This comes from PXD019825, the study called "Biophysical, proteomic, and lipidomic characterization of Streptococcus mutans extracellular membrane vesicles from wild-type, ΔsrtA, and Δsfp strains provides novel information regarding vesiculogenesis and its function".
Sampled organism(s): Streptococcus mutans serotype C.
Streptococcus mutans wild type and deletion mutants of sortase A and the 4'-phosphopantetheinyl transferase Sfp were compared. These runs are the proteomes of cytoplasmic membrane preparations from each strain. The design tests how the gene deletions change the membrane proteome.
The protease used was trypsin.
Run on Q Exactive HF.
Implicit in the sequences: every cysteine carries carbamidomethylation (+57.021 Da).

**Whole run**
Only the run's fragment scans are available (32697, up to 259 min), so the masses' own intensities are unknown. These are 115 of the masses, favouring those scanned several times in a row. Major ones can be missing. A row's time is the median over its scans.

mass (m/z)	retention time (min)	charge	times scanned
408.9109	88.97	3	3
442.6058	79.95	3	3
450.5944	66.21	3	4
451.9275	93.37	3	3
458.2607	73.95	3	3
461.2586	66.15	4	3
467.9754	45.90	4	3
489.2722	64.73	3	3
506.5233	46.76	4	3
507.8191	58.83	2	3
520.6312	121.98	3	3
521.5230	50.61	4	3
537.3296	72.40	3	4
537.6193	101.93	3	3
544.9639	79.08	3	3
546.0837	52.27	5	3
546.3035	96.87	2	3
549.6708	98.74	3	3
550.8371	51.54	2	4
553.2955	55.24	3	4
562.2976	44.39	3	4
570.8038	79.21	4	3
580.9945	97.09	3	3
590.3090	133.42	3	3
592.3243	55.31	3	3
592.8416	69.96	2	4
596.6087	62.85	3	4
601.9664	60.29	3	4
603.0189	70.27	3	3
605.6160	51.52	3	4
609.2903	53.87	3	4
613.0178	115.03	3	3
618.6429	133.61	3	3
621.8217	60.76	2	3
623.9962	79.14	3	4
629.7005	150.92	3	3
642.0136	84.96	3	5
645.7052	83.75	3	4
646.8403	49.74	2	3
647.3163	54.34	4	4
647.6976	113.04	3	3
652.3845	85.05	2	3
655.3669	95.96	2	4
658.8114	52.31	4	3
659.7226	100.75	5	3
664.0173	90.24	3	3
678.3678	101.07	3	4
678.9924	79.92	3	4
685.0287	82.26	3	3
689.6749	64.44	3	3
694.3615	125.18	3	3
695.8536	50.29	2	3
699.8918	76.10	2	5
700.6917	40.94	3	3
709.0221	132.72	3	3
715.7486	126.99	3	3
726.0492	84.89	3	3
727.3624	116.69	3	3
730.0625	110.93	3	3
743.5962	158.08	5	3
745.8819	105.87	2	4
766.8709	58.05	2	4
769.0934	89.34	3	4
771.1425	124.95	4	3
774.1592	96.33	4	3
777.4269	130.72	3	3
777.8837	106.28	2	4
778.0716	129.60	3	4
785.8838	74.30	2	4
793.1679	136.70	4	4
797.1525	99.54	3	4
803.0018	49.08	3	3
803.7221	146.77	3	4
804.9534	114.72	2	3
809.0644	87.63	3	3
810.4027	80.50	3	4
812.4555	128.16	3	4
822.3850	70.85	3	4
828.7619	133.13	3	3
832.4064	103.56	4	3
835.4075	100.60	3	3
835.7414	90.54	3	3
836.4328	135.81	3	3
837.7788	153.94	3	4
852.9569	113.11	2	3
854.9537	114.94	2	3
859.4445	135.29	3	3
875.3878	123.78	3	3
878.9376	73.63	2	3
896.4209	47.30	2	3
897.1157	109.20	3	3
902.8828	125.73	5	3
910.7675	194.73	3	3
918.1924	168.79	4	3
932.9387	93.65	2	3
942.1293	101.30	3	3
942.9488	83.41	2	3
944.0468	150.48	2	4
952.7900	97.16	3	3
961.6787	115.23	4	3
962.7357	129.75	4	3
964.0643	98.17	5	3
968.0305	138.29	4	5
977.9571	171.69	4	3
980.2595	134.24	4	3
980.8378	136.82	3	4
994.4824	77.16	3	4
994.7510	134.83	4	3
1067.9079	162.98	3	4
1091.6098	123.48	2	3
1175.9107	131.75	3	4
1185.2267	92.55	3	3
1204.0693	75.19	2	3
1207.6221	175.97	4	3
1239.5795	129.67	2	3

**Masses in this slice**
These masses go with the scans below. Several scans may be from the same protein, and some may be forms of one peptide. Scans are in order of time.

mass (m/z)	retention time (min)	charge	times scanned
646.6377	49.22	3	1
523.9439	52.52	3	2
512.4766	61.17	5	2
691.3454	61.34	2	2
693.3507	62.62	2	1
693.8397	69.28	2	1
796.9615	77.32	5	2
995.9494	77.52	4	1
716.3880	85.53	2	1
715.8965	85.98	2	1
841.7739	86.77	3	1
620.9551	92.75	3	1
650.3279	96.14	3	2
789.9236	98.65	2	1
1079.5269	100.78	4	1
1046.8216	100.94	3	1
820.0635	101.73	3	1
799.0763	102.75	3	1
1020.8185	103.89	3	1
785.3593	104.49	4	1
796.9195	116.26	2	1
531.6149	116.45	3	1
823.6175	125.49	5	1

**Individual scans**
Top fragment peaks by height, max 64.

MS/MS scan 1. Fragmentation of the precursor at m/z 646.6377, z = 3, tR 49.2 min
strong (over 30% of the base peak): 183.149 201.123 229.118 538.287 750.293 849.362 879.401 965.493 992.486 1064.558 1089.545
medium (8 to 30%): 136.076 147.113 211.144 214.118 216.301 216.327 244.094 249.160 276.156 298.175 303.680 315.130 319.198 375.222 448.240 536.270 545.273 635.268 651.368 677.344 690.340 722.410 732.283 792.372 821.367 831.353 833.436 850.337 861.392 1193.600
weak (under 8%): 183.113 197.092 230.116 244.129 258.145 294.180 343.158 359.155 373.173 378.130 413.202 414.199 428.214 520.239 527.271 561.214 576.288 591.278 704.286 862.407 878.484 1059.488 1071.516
Ions assigned: y_1 at 147.113, int PL-CO at 183.149, y_2-NH3 at 201.123, int PL at 211.144, b_2 at 244.129, int PLS at 298.175, y_3 at 319.198, int TQE at 359.155, b_3 at 373.173, int FDD at 378.130, int PLSD at 413.202, y_4 at 448.240, b_4 at 520.239, y_10-H2O(2+) at 536.270, y_10(2+) at 545.273, b_5 at 635.268, y_6 at 677.344, b_6-H2O at 732.283, b_6 at 750.293, y_7 at 792.372, a_7 at 821.367, b_7-H2O at 831.353, b_7 at 849.362, y_8-H2O at 861.392, y_8 at 879.401, y_9 at 992.486, b_9 at 1059.488, y_10-H2O at 1071.516, y_10 at 1089.545
Match: KDEFDDVPLSDTQETAK (99%)
Probably mixed in: VEVDQAIYVEK (2+), giving b_2 at 229.118, y_2 at 276.156, y_3 at 375.222, y_4 at 538.287, y_5 at 651.368, y_6 at 722.410, y_8 at 965.493, y_9 at 1064.558, y_10 at 1193.600

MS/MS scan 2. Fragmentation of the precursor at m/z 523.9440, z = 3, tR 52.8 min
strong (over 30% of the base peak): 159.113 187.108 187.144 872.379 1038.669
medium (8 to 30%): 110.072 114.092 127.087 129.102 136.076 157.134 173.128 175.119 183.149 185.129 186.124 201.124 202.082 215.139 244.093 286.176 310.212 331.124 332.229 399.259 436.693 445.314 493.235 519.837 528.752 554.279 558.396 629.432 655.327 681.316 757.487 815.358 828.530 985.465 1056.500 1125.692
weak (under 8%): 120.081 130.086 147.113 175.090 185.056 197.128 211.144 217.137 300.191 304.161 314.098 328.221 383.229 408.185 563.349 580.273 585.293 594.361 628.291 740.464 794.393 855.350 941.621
Ions assigned: immonium H at 110.072, int IA-CO at 157.134, a_2 at 159.113, y_1 at 175.119, int IA at 185.129, b_2 at 187.108, int LT-CO at 187.144, int LT-H2O at 197.128, int LT at 215.139, int TIA at 286.176, b_3 at 300.191, int LTI-H2O at 310.212, int LTI at 328.221, b_4-H2O at 383.229, int LTIA at 399.259, y_7(2+) at 408.185, y_8(2+) at 436.693, y_9(2+) at 493.235, y_10(2+) at 528.752, y_5 at 554.279, y_11(2+) at 585.293, y_6 at 655.327, y_7 at 815.358, y_8-NH3 at 855.350, y_8 at 872.379, y_9 at 985.465, y_10 at 1056.500
Match: SVLTIAIGCTGGQHR (99%)
Probably mixed in: ISNESPIAQALIGKK (3+), giving y_1 at 147.113, b_2 at 201.124, y_3 at 332.229, y_4 at 445.314, y_5 at 558.396, b_6 at 628.291, y_6 at 629.432, y_8 at 828.530, y_9 at 941.621, y_10 at 1038.669, y_11 at 1125.692

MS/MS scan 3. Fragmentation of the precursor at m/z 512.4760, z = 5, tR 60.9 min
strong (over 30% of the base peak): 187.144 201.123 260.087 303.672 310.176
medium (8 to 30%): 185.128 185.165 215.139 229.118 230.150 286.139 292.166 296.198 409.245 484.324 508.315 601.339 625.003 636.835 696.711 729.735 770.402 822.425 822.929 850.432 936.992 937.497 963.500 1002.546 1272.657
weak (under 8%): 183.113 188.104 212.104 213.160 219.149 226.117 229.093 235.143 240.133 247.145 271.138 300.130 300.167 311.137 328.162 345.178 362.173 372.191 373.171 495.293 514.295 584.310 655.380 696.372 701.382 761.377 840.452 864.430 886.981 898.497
Ions assigned: b_3 at 260.087, int GDL at 286.139, y_2-H2O at 292.166, y_2 at 310.176, a_4 at 345.178, int DFV at 362.173, b_4 at 373.171, y_3 at 409.245, y_4 at 508.315, y_15(3+) at 625.003, y_10(2+) at 636.835, y_5 at 655.380, y_17(3+) at 696.372, y_6 at 770.402, y_13(2+) at 822.425, y_13(2+) iso1 at 822.929, y_7 at 898.497, y_15(2+) at 936.992, y_15(2+) iso1 at 937.497, y_10 at 1272.657
Match: SGDLVTITKNEKPNYKDFVVYK (99%)

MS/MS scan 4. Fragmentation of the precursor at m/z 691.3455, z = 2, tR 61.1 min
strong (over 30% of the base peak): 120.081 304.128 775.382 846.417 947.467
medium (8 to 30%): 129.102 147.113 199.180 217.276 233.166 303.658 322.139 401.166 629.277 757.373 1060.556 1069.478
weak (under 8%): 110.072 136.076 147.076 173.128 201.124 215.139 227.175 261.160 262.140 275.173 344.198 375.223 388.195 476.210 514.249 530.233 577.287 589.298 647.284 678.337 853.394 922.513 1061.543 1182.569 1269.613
Ions assigned: immonium F at 120.081, y_1-H2O at 129.102, a_2 at 147.076, y_1 at 147.113, int LT at 215.139, int FL-CO at 233.166, int FL at 261.160, y_2 at 262.140, b_3-H2O at 304.128, b_3 at 322.139, y_3 at 375.223, y_7(2+) at 388.195, int PTSD at 401.166, int PTSDL at 514.249, y_5 at 577.287, b_6-H2O at 589.298, int PTSDLD at 629.277, y_6 at 678.337, y_7-H2O at 757.373, y_7 at 775.382, y_8 at 846.417, y_9 at 947.467, y_10 at 1060.556
Match: SSFLTAPTSDLDK (99%)

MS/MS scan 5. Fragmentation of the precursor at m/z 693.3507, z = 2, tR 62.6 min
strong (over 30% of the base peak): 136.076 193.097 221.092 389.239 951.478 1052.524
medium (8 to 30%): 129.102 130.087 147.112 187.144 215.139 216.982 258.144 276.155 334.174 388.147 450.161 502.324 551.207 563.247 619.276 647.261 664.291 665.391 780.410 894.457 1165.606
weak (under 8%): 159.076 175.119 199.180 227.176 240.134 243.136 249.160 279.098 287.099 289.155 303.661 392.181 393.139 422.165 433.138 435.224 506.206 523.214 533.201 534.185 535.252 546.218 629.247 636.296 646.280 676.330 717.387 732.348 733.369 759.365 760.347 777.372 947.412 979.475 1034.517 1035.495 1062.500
Ions assigned: y_1-H2O at 129.102, y_1-NH3 at 130.087, immonium Y at 136.076, y_1 at 147.112, int TG at 159.076, int IT-CO at 187.144, a_2 at 193.097, int IL-CO at 199.180, int IT at 215.139, b_2 at 221.092, int IL at 227.176, int LE at 243.136, y_2-H2O at 258.144, y_2 at 276.155, int DY at 279.098, int GND at 287.099, b_3 at 334.174, int TGND at 388.147, y_3 at 389.239, int DYI at 392.181, int NDY at 393.139, b_4 at 435.224, int GNDY at 450.161, y_4 at 502.324, y_5 at 665.391, y_6 at 780.410, y_7 at 894.457, y_8 at 951.478, y_9-H2O at 1034.517, y_9-NH3 at 1035.495, y_9 at 1052.524, y_10 at 1165.606
Match: GYITGNDYILEK (99%)

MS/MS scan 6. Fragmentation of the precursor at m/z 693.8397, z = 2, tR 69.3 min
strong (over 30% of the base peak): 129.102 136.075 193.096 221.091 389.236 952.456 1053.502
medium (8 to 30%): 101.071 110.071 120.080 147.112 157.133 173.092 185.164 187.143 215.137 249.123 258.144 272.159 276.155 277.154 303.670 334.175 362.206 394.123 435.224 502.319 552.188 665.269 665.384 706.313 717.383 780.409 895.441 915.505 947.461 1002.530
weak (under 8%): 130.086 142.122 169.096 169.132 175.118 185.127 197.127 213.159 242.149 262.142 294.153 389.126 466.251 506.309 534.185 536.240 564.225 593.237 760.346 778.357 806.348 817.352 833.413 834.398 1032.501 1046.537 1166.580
Relative to scan 5, this peptide measures about 0.98 Da heavier. The peaks in common include that scan's b_3, b_4, y_1, y_2, y_3, y_4, y_5 and y_6. Moved by the same mass: that scan's y_7 to 895.441, y_8 to 952.456, y_9 to 1053.502, y_10 to 1166.580.
Ions assigned: y_1-H2O at 129.102, y_1-NH3 at 130.086, immonium Y at 136.075, y_1 at 147.112, int IT-CO at 187.143, a_2 at 193.096, int IT-H2O at 197.127, int IT at 215.137, b_2 at 221.091, y_2-H2O at 258.144, int ITG at 272.159, y_2 at 276.155, int YI at 277.154, b_3 at 334.175, int TGN[Deamidated]D at 389.126, y_3 at 389.236, int N[Deamidated]DY at 394.123, b_4 at 435.224, y_4 at 502.319, y_5 at 665.384, y_6 at 780.409, y_7 at 895.441, y_8 at 952.456, y_9 at 1053.502, y_10 at 1166.580
Match: GYITGN[Deamidated]DYILEK (99%)

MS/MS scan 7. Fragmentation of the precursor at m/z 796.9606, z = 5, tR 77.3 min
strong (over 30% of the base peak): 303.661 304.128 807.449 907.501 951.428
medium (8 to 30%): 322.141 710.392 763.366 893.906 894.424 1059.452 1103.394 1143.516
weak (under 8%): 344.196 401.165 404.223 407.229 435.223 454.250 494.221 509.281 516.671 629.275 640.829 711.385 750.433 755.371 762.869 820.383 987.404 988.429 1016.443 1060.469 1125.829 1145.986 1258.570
Ions assigned: b_3-H2O at 304.128, b_3 at 322.141, int PTSD at 401.165, y_6(2+) at 404.223, a_4 at 407.229, b_4 at 435.223, int PTSDLD at 629.275, y_10(2+) at 640.829, y_5 at 710.392, y_12(2+) at 762.869, y_6 at 807.449, y_13(2+) at 820.383, y_14(2+) at 893.906, y_15(2+) at 951.428, y_17(2+) at 1059.452
Match: SSFLTAPTSDLDKDDVGNSEDFDEDDETKPPFYKR (90%)

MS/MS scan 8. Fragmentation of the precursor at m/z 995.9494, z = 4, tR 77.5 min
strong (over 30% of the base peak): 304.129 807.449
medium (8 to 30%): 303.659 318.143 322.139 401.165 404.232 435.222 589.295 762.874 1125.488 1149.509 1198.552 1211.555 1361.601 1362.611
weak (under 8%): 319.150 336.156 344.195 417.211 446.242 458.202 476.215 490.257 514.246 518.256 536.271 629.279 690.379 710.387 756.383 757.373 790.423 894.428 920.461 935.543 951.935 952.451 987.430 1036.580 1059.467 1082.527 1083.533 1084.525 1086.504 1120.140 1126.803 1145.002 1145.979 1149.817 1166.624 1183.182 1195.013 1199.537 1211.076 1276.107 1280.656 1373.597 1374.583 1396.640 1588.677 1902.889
The same neutral mass as scan 7, at another charge and at about the same time. Shared peaks include that scan's b_3, b_4, y_5, y_6, y_6(2+), y_12(2+) and y_17(2+).
Ions assigned: b_3-H2O at 304.129, b_3 at 322.139, int PTSD at 401.165, y_6(2+) at 404.232, b_4-H2O at 417.211, b_4 at 435.222, int PTSDL at 514.246, b_5-H2O at 518.256, b_5 at 536.271, b_6-H2O at 589.295, int PTSDLD at 629.279, y_5 at 710.387, y_12(2+) at 762.874, y_6-NH3 at 790.423, y_6 at 807.449, y_7 at 935.543, y_8 at 1036.580, y_17(2+) at 1059.467, y_29(3+) at 1125.488, y_19(2+) at 1145.002, y_10 at 1280.656, y_23(2+) at 1373.597, y_27(2+) at 1588.677
Match: SSFLTAPTSDLDKDDVGNSEDFDEDDETKPPFYKR (90%)

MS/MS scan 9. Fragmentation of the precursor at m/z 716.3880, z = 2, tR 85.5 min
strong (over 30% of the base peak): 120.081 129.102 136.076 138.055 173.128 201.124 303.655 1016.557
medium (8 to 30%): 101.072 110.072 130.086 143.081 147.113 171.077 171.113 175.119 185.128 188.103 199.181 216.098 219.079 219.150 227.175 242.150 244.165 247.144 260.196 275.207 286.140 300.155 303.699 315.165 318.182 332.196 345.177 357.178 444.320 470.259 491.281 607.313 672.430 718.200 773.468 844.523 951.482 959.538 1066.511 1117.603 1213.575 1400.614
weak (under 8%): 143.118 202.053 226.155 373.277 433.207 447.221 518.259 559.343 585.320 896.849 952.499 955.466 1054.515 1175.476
Ions assigned: y_1-H2O at 129.102, y_1-NH3 at 130.086, y_1 at 147.113, a_2 at 173.128, b_2 at 201.124, y_2 at 260.196, int LDA at 300.155, b_3 at 315.165, y_3 at 373.277, y_4 at 444.320, y_5 at 559.343, y_12-H2O(2+) at 607.313, y_6 at 672.430, y_7 at 773.468, y_8 at 844.523, y_9 at 959.538, y_10 at 1016.557, y_11 at 1117.603
Match: SLNTGN[Deamidated]ATLDALLK (99%)

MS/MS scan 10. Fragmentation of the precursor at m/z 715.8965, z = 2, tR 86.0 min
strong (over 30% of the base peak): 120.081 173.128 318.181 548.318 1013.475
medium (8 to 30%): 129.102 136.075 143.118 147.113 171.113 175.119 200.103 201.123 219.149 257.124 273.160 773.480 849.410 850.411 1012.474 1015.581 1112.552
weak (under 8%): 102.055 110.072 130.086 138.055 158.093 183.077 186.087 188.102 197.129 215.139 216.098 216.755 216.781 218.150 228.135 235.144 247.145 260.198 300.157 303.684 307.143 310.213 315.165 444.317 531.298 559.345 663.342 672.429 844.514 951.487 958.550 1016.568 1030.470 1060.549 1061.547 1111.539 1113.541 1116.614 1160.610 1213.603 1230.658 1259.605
Against scan 9, this peptide measures about 0.98 Da lighter. Recurring here: scan 9's b_3, y_1, y_2, y_4, y_5, y_6, y_7 and y_8. Moved by the same mass: that scan's y_9 to 958.550, y_10 to 1015.581, y_11 to 1116.614.
Ions assigned: y_1-H2O at 129.102, y_1-NH3 at 130.086, y_1 at 147.113, a_2 at 173.128, b_2 at 201.123, y_2 at 260.198, b_3 at 315.165, y_4 at 444.317, y_5 at 559.345, y_6 at 672.429, y_7 at 773.480, y_8 at 844.514, y_9 at 958.550, y_10 at 1015.581, y_11 at 1116.614, y_12 at 1230.658
Match: SLNTGNATLDALLK (99%)
Probably mixed in: GLFVYGEDPYLR (2+), giving b_2 at 171.113, y_1 at 175.119, b_3 at 318.181, y_4 at 548.318, y_5 at 663.342, y_7 at 849.410, y_8 at 1012.474, y_9 at 1111.539

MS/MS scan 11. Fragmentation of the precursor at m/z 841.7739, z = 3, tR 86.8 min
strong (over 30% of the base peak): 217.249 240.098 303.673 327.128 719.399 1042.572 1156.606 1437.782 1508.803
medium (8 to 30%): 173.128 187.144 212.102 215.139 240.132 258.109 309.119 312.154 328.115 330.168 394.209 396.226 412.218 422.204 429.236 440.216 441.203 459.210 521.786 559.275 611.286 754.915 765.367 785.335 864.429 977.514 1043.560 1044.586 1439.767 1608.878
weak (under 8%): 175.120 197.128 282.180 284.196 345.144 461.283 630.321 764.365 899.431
Ions assigned: int TI-CO at 187.144, int TI-H2O at 197.128, int NP at 212.102, int TI at 215.139, b_2-H2O at 240.098, int APA at 240.132, b_2 at 258.109, int PAI at 282.180, int IVA at 284.196, int SLE-H2O at 312.154, b_3-H2O at 327.128, b_3-NH3 at 328.115, int SLE at 330.168, b_3 at 345.144, int PAIN at 396.226, int DTIV at 429.236, b_4-H2O at 440.216, b_4-NH3 at 441.203, int LEDT at 459.210, y_3 at 461.283, y_8(2+) at 521.786, y_12(2+) at 719.399, y_13(2+) at 754.915, b_7-H2O at 785.335, y_8 at 1042.572, y_9 at 1156.606, y_12 at 1437.782, y_13 at 1508.803
Match: EQSLEDTIVAPAINPNQEIWKK (90%)

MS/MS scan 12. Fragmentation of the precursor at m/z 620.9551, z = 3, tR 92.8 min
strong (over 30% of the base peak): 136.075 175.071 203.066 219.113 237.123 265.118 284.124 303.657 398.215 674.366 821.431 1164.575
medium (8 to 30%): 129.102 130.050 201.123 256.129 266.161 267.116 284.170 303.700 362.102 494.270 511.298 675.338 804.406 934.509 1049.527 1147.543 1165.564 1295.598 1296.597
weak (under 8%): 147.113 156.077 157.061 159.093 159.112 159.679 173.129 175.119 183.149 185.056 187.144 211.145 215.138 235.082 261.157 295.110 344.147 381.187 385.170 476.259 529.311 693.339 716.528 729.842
Ions assigned: y_1-H2O at 129.102, immonium Y at 136.075, y_1 at 147.113, int VT-CO at 173.129, a_2 at 175.071, b_2-H2O at 185.056, int VT at 201.123, b_2 at 203.066, int TY-CO at 237.123, int IF at 261.157, int TY at 265.118, y_2-H2O at 266.161, int YM-CO at 267.116, b_3-H2O at 284.124, y_2 at 284.170, int YM at 295.110, int DDI at 344.147, int MDD at 362.102, y_3-NH3 at 381.187, b_4-H2O at 385.170, y_3 at 398.215, y_4-NH3 at 494.270, y_4 at 511.298, y_5 at 674.366, y_11(2+) at 729.842, y_6-NH3 at 804.406, y_6 at 821.431, y_7 at 934.509, y_8 at 1049.527, y_9-NH3 at 1147.543, y_9 at 1164.575, y_10 at 1295.598, y_10 iso1 at 1296.597
Match: DSVTYMDDIFYLNHK (99%)

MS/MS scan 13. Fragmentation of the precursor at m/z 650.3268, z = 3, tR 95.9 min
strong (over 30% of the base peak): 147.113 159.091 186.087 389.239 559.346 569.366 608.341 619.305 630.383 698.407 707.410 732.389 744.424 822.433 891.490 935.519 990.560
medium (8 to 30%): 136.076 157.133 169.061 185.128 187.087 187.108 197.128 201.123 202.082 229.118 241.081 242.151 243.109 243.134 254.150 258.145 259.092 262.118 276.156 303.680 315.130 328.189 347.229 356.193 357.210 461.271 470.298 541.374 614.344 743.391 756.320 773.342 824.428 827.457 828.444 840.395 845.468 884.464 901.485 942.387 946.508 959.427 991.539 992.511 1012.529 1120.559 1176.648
Ions assigned: y_1 at 147.113, a_2 at 157.133, immonium W at 159.091, b_2 at 185.128, int AGI at 242.151, int NAG at 243.109, y_2-H2O at 258.145, y_2 at 276.156, int NAGI at 356.193, y_3 at 389.239, y_5 at 559.346, y_6 at 630.383, y_7 at 744.424, b_8-NH3 at 756.320, b_8 at 773.342, y_8 at 891.490, b_9-NH3 at 942.387, b_9 at 959.427, y_9 at 990.560, y_10 at 1176.648
Match: IADSNNSAWVFNAGILEK (90%)

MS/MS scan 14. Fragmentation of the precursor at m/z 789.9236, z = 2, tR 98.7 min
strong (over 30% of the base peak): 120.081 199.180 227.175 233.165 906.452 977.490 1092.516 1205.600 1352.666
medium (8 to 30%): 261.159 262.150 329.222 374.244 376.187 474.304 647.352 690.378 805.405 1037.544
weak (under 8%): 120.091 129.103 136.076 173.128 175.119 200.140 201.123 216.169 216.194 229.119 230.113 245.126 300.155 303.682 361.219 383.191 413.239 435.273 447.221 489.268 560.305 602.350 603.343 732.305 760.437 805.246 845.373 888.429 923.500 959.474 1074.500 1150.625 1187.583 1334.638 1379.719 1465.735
Ions assigned: immonium F at 120.081, y_1 at 175.119, a_2 at 199.180, int LD-CO at 201.123, b_2 at 227.175, int LD at 229.119, int LF-CO at 233.165, y_2-NH3 at 245.126, int LF at 261.159, y_2 at 262.150, int LDA at 300.155, y_3 at 361.219, b_3 at 374.244, int FLD at 376.187, int FLDA at 447.221, y_4 at 474.304, int LFLD at 489.268, b_5 at 602.350, y_5 at 603.343, y_6 at 690.378, y_7 at 805.405, y_8 at 906.452, y_9-H2O at 959.474, y_9 at 977.490, y_10-H2O at 1074.500, y_10 at 1092.516, y_11-H2O at 1187.583, y_11 at 1205.600, y_12 at 1352.666
Match: ILFLDATDSELVSR (99%)

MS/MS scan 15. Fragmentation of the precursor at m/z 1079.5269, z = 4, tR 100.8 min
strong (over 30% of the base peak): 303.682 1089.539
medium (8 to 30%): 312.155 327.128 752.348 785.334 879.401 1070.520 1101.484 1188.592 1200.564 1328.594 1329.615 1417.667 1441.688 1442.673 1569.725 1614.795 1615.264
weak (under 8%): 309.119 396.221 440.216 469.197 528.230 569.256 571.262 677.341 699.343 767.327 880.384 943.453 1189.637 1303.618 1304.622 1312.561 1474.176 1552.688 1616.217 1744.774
Ions assigned: int DVP at 312.155, b_3-H2O at 327.128, int PAIN at 396.221, b_4-H2O at 440.216, b_5-H2O at 569.256, y_6 at 677.341, b_7-H2O at 785.334, y_8 at 879.401, y_10 at 1089.539, y_11 at 1188.592, y_12 at 1303.618, y_12 iso1 at 1304.622, y_24(2+) at 1417.667, y_28(2+) at 1615.264
Match: EQSLEDTIVAPAINPN[Deamidated]QEIWKKDEFDDVPLSDTQETAK (35%); EQSLEDTIVAPAIN[Deamidated]PNQEIWKKDEFDDVPLSDTQETAK (10%); EQSLEDTIVAPAINPNQ[Deamidated]EIWKKDEFDDVPLSDTQETAK (10%); EQSLEDTIVAPAINPNQEIWKKDEFDDVPLSDTQETAK picked at isotope +1 (5%)

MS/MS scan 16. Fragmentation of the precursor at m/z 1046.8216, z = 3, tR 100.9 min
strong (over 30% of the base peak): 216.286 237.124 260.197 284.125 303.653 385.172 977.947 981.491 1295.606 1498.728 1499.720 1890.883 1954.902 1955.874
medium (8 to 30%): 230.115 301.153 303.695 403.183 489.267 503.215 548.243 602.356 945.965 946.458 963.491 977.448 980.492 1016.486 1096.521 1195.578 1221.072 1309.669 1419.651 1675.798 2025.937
Ions assigned: y_2 at 260.197, b_3-H2O at 284.125, b_4-H2O at 385.172, b_4 at 403.183, y_4 at 489.267, b_5-H2O at 548.243, y_5 at 602.356, y_8-NH3 at 963.491, y_8 at 980.492, y_8 iso1 at 981.491, y_20(2+) at 1221.072, y_11 at 1295.606
Match: DSVTYMDDIFYLNHKAEDQSYINDLK picked at isotope +1 (85%)

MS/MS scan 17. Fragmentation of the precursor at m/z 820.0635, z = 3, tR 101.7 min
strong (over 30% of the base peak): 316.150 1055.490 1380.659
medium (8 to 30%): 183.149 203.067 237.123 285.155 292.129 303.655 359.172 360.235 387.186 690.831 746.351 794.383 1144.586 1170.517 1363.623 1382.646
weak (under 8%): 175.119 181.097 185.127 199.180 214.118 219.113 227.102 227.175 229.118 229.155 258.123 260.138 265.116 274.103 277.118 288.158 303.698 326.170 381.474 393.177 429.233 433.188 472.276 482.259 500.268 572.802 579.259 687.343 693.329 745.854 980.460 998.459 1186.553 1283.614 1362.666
Ions assigned: y_1 at 175.119, int LA at 185.127, int IL-CO at 199.180, b_2 at 203.067, int IL at 227.175, int DI at 229.118, int TY-CO at 237.123, int AW at 258.123, int TY at 265.116, a_3 at 288.158, int YQ at 292.129, b_3 at 316.150, int PID at 326.170, int AWT at 359.172, y_3 at 360.235, int TYQ at 393.177, b_4 at 429.233, a_5 at 472.276, b_5-H2O at 482.259, b_5 at 500.268, int WTYQ at 579.259, y_13(2+) at 690.831, y_6 at 693.329, y_14-H2O(2+) at 745.854, y_14-NH3(2+) at 746.351, y_7 at 794.383, y_9-H2O at 980.460, y_9 at 998.459, y_10 at 1055.490, y_11 at 1170.517, y_12 at 1283.614, y_13-NH3 at 1363.623, y_13 at 1380.659
Match: SDILAWTYQPIDGGFTMSDGKR (99%)

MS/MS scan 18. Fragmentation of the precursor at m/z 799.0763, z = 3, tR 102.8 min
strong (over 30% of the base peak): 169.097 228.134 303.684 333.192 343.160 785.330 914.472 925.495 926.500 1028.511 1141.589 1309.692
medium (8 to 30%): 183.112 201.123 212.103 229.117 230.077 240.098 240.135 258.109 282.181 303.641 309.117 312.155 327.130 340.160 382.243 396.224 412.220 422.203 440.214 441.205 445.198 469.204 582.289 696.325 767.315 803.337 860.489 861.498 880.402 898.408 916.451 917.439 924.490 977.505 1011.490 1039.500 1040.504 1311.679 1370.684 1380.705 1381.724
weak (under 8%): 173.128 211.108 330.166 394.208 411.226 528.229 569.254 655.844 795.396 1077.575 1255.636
Against scan 11, the neutral mass is about 128.09 Da lighter. Recurring here: scan 11's b_2. Moved by the same mass: that scan's y_3 to 333.192 (y_2 here), y_8 to 914.472 (y_7 here), y_9 to 1028.511 (y_8 here), y_12 to 1309.692 (y_11 here), y_13 to 1380.705 (y_12 here).
Ions assigned: b_2-H2O at 240.098, int APA at 240.135, b_2 at 258.109, int PAI at 282.181, int SLE-H2O at 312.155, b_3-H2O at 327.130, int SLE at 330.166, y_2 at 333.192, int PNQ at 340.160, int PAIN at 396.224, b_4-H2O at 440.214, b_4-NH3 at 441.205, int PNQE at 469.204, b_5-H2O at 569.254, int PNQEI at 582.289, b_7-H2O at 785.330, b_7 at 803.337, b_8-H2O at 898.408, y_7 at 914.472, y_8-NH3 at 1011.490, y_8 at 1028.511, y_9 at 1141.589, y_11 at 1309.692, y_12 at 1380.705
Match: EQSLEDTIVAPAINPNQEIWK (90%)

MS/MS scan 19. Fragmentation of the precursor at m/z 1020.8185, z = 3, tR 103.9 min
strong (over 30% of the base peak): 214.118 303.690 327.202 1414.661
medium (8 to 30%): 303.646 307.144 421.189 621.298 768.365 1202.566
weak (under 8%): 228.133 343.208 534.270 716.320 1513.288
Ions assigned: b_2 at 214.118, int NI at 228.133, y_2 at 307.144, b_3 at 327.202, y_3 at 421.189, y_4 at 534.270, y_5 at 621.298, y_6 at 768.365, y_10 at 1202.566, y_12 at 1414.661
Match: VNIIN[Deamidated]GNGYYNM[Oxidation]FKPDGTYLFSINCK picked at isotope +1 (30%); VNIINGN[Deamidated]GYYNM[Oxidation]FKPDGTYLFSINCK picked at isotope +1 (30%); VNIINGNGYYNM[Oxidation]FKPDGTYLFSINCK picked at isotope +2 (25%); VNIINGNGYYN[Deamidated]M[Oxidation]FKPDGTYLFSINCK picked at isotope +1 (5%)

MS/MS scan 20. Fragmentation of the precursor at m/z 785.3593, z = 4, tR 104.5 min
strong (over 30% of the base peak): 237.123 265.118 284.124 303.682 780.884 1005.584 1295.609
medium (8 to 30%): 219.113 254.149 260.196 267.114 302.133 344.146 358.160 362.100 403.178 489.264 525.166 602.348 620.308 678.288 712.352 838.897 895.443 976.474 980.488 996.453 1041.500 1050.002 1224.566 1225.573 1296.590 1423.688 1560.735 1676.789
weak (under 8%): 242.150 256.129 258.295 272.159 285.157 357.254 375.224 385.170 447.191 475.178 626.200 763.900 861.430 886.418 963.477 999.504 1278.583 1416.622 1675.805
Ions assigned: y_2 at 260.196, b_3-H2O at 284.124, b_3 at 302.133, int DDI at 344.146, int MDD at 362.100, y_3 at 375.224, b_4-H2O at 385.170, b_4 at 403.178, y_4 at 489.264, y_5 at 602.348, y_12(2+) at 712.352, y_13(2+) at 780.884, y_15-NH3(2+) at 886.418, y_8-NH3 at 963.477, y_16(2+) at 976.474, y_8 at 980.488, y_17-NH3(2+) at 1041.500, y_17(2+) at 1050.002, y_10 at 1224.566, y_10 iso1 at 1225.573, y_11-NH3 at 1278.583, y_11 at 1295.609, y_12 at 1423.688, y_13 at 1560.735, y_14 at 1675.805
Match: DSVTYMDDIFYLN[Deamidated]HKAEDQSYINDLK (95%)

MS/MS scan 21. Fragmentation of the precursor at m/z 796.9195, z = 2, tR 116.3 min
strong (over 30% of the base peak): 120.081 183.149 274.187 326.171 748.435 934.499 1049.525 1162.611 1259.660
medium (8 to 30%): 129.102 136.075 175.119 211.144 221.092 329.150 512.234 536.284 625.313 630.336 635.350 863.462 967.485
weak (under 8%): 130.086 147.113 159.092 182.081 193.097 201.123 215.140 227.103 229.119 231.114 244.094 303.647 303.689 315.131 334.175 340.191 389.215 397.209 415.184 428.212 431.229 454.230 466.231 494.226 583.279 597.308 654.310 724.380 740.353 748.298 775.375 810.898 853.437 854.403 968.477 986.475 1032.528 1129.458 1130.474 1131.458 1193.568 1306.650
Ions assigned: immonium F at 120.081, immonium Y at 136.075, y_1 at 175.119, int LP-CO at 183.149, a_2 at 193.097, int LD-CO at 201.123, int LP at 211.144, b_2 at 221.092, int LD at 229.119, y_2 at 274.187, int PLD at 326.171, b_3 at 334.175, y_3 at 389.215, int PLDA at 397.209, int LDAD at 415.184, b_4 at 431.229, int PLDAD at 512.234, y_4 at 536.284, y_11(2+) at 630.336, y_5 at 635.350, y_6 at 748.435, y_7 at 863.462, y_8 at 934.499, y_9 at 1049.525, y_10 at 1162.611, y_11 at 1259.660
Match: YGLPLDADLVFDVR (99%)

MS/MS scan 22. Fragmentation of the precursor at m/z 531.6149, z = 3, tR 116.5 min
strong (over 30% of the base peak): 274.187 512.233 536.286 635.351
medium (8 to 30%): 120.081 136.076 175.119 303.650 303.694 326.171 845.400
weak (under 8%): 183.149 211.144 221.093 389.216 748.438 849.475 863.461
The same neutral mass as scan 21, at another charge and at about the same time. Shared peaks include that scan's b_2, y_1, y_2, y_3, y_4, y_5, y_6 and y_7.
Ions assigned: immonium F at 120.081, immonium Y at 136.076, y_1 at 175.119, int LP-CO at 183.149, int LP at 211.144, b_2 at 221.093, y_2 at 274.187, int PLD at 326.171, y_3 at 389.216, int PLDAD at 512.233, y_4 at 536.286, y_5 at 635.351, y_6 at 748.438, b_8 at 845.400, y_7 at 863.461
Match: YGLPLDADLVFDVR (99%)

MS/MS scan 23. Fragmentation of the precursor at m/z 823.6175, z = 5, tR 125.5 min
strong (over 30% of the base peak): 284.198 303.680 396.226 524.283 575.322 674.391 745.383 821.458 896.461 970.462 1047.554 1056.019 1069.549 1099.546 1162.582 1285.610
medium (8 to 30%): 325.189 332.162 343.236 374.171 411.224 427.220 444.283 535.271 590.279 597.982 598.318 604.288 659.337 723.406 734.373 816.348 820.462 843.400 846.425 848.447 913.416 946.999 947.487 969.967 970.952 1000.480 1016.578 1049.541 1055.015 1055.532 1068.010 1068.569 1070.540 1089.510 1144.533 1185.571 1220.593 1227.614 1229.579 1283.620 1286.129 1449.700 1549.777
Ions assigned: nothing assigned
Match: not identified

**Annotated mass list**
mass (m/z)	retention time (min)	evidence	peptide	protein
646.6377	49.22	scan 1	KDEFDDVPLSDTQETAK	mapZ
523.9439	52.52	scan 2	SVLTIAIGCTGGQHR	SMU_1306c
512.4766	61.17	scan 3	SGDLVTITKNEKPNYKDFVVYK	lepB
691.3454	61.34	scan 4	SSFLTAPTSDLDK	mapZ
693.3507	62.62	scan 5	GYITGNDYILEK	mapZ
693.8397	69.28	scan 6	GYITGN[Deamidated]DYILEK	mapZ
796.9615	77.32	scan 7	SSFLTAPTSDLDKDDVGNSEDFDEDDETKPPFYKR	mapZ
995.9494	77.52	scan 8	SSFLTAPTSDLDKDDVGNSEDFDEDDETKPPFYKR	mapZ
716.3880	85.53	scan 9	SLNTGN[Deamidated]ATLDALLK	mapZ
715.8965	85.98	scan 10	SLNTGNATLDALLK	mapZ
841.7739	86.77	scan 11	EQSLEDTIVAPAINPNQEIWKK	mapZ
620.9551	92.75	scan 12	DSVTYMDDIFYLNHK	lepB
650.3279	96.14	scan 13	IADSNNSAWVFNAGILEK	mapZ
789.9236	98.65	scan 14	ILFLDATDSELVSR	SMU_1306c
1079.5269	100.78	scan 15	EQSLEDTIVAPAINPN[Deamidated]QEIWKKDEFDDVPLSDTQETAK (only a guess)	mapZ, if the peptide is right
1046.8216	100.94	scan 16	DSVTYMDDIFYLNHKAEDQSYINDLK picked at isotope +1	lepB
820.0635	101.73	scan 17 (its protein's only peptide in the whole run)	SDILAWTYQPIDGGFTMSDGKR	CDP-diglyceride synthetase (Q8DT06) (rests on one peptide)
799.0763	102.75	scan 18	EQSLEDTIVAPAINPNQEIWK	mapZ
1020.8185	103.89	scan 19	VNIIN[Deamidated]GNGYYNM[Oxidation]FKPDGTYLFSINCK picked at isotope +1 (uncertain)	mapZ
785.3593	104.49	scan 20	DSVTYMDDIFYLN[Deamidated]HKAEDQSYINDLK	lepB
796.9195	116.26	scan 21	YGLPLDADLVFDVR	SMU_1306c
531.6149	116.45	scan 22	YGLPLDADLVFDVR	SMU_1306c
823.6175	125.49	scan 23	unlabelled	-

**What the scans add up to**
- Scans 1, 4, 5, 6, 7, 8, 9, 10, 11, 13, 18 and 19: 9 peptides of Mid-cell-anchored protein Z (mapZ, Q8DVK9). These scans cover residues 95-132, 139-173, 319-332, 441-458 and 467-504 of its 521 residues. Scan 15 may belong here too.
- Scans 2, 14, 21 and 22: 3 peptides of Nucleotide-binding protein SMU_1306c (SMU_1306c, Q8DTM7). These scans cover residues 90-103, 179-192 and 247-261 of its 296 residues.
- Scans 3, 12, 16 and 20: 3 peptides of Signal peptidase I (lepB, Q8DTX9). These scans cover residues 44-65 and 81-106 of its 184 residues.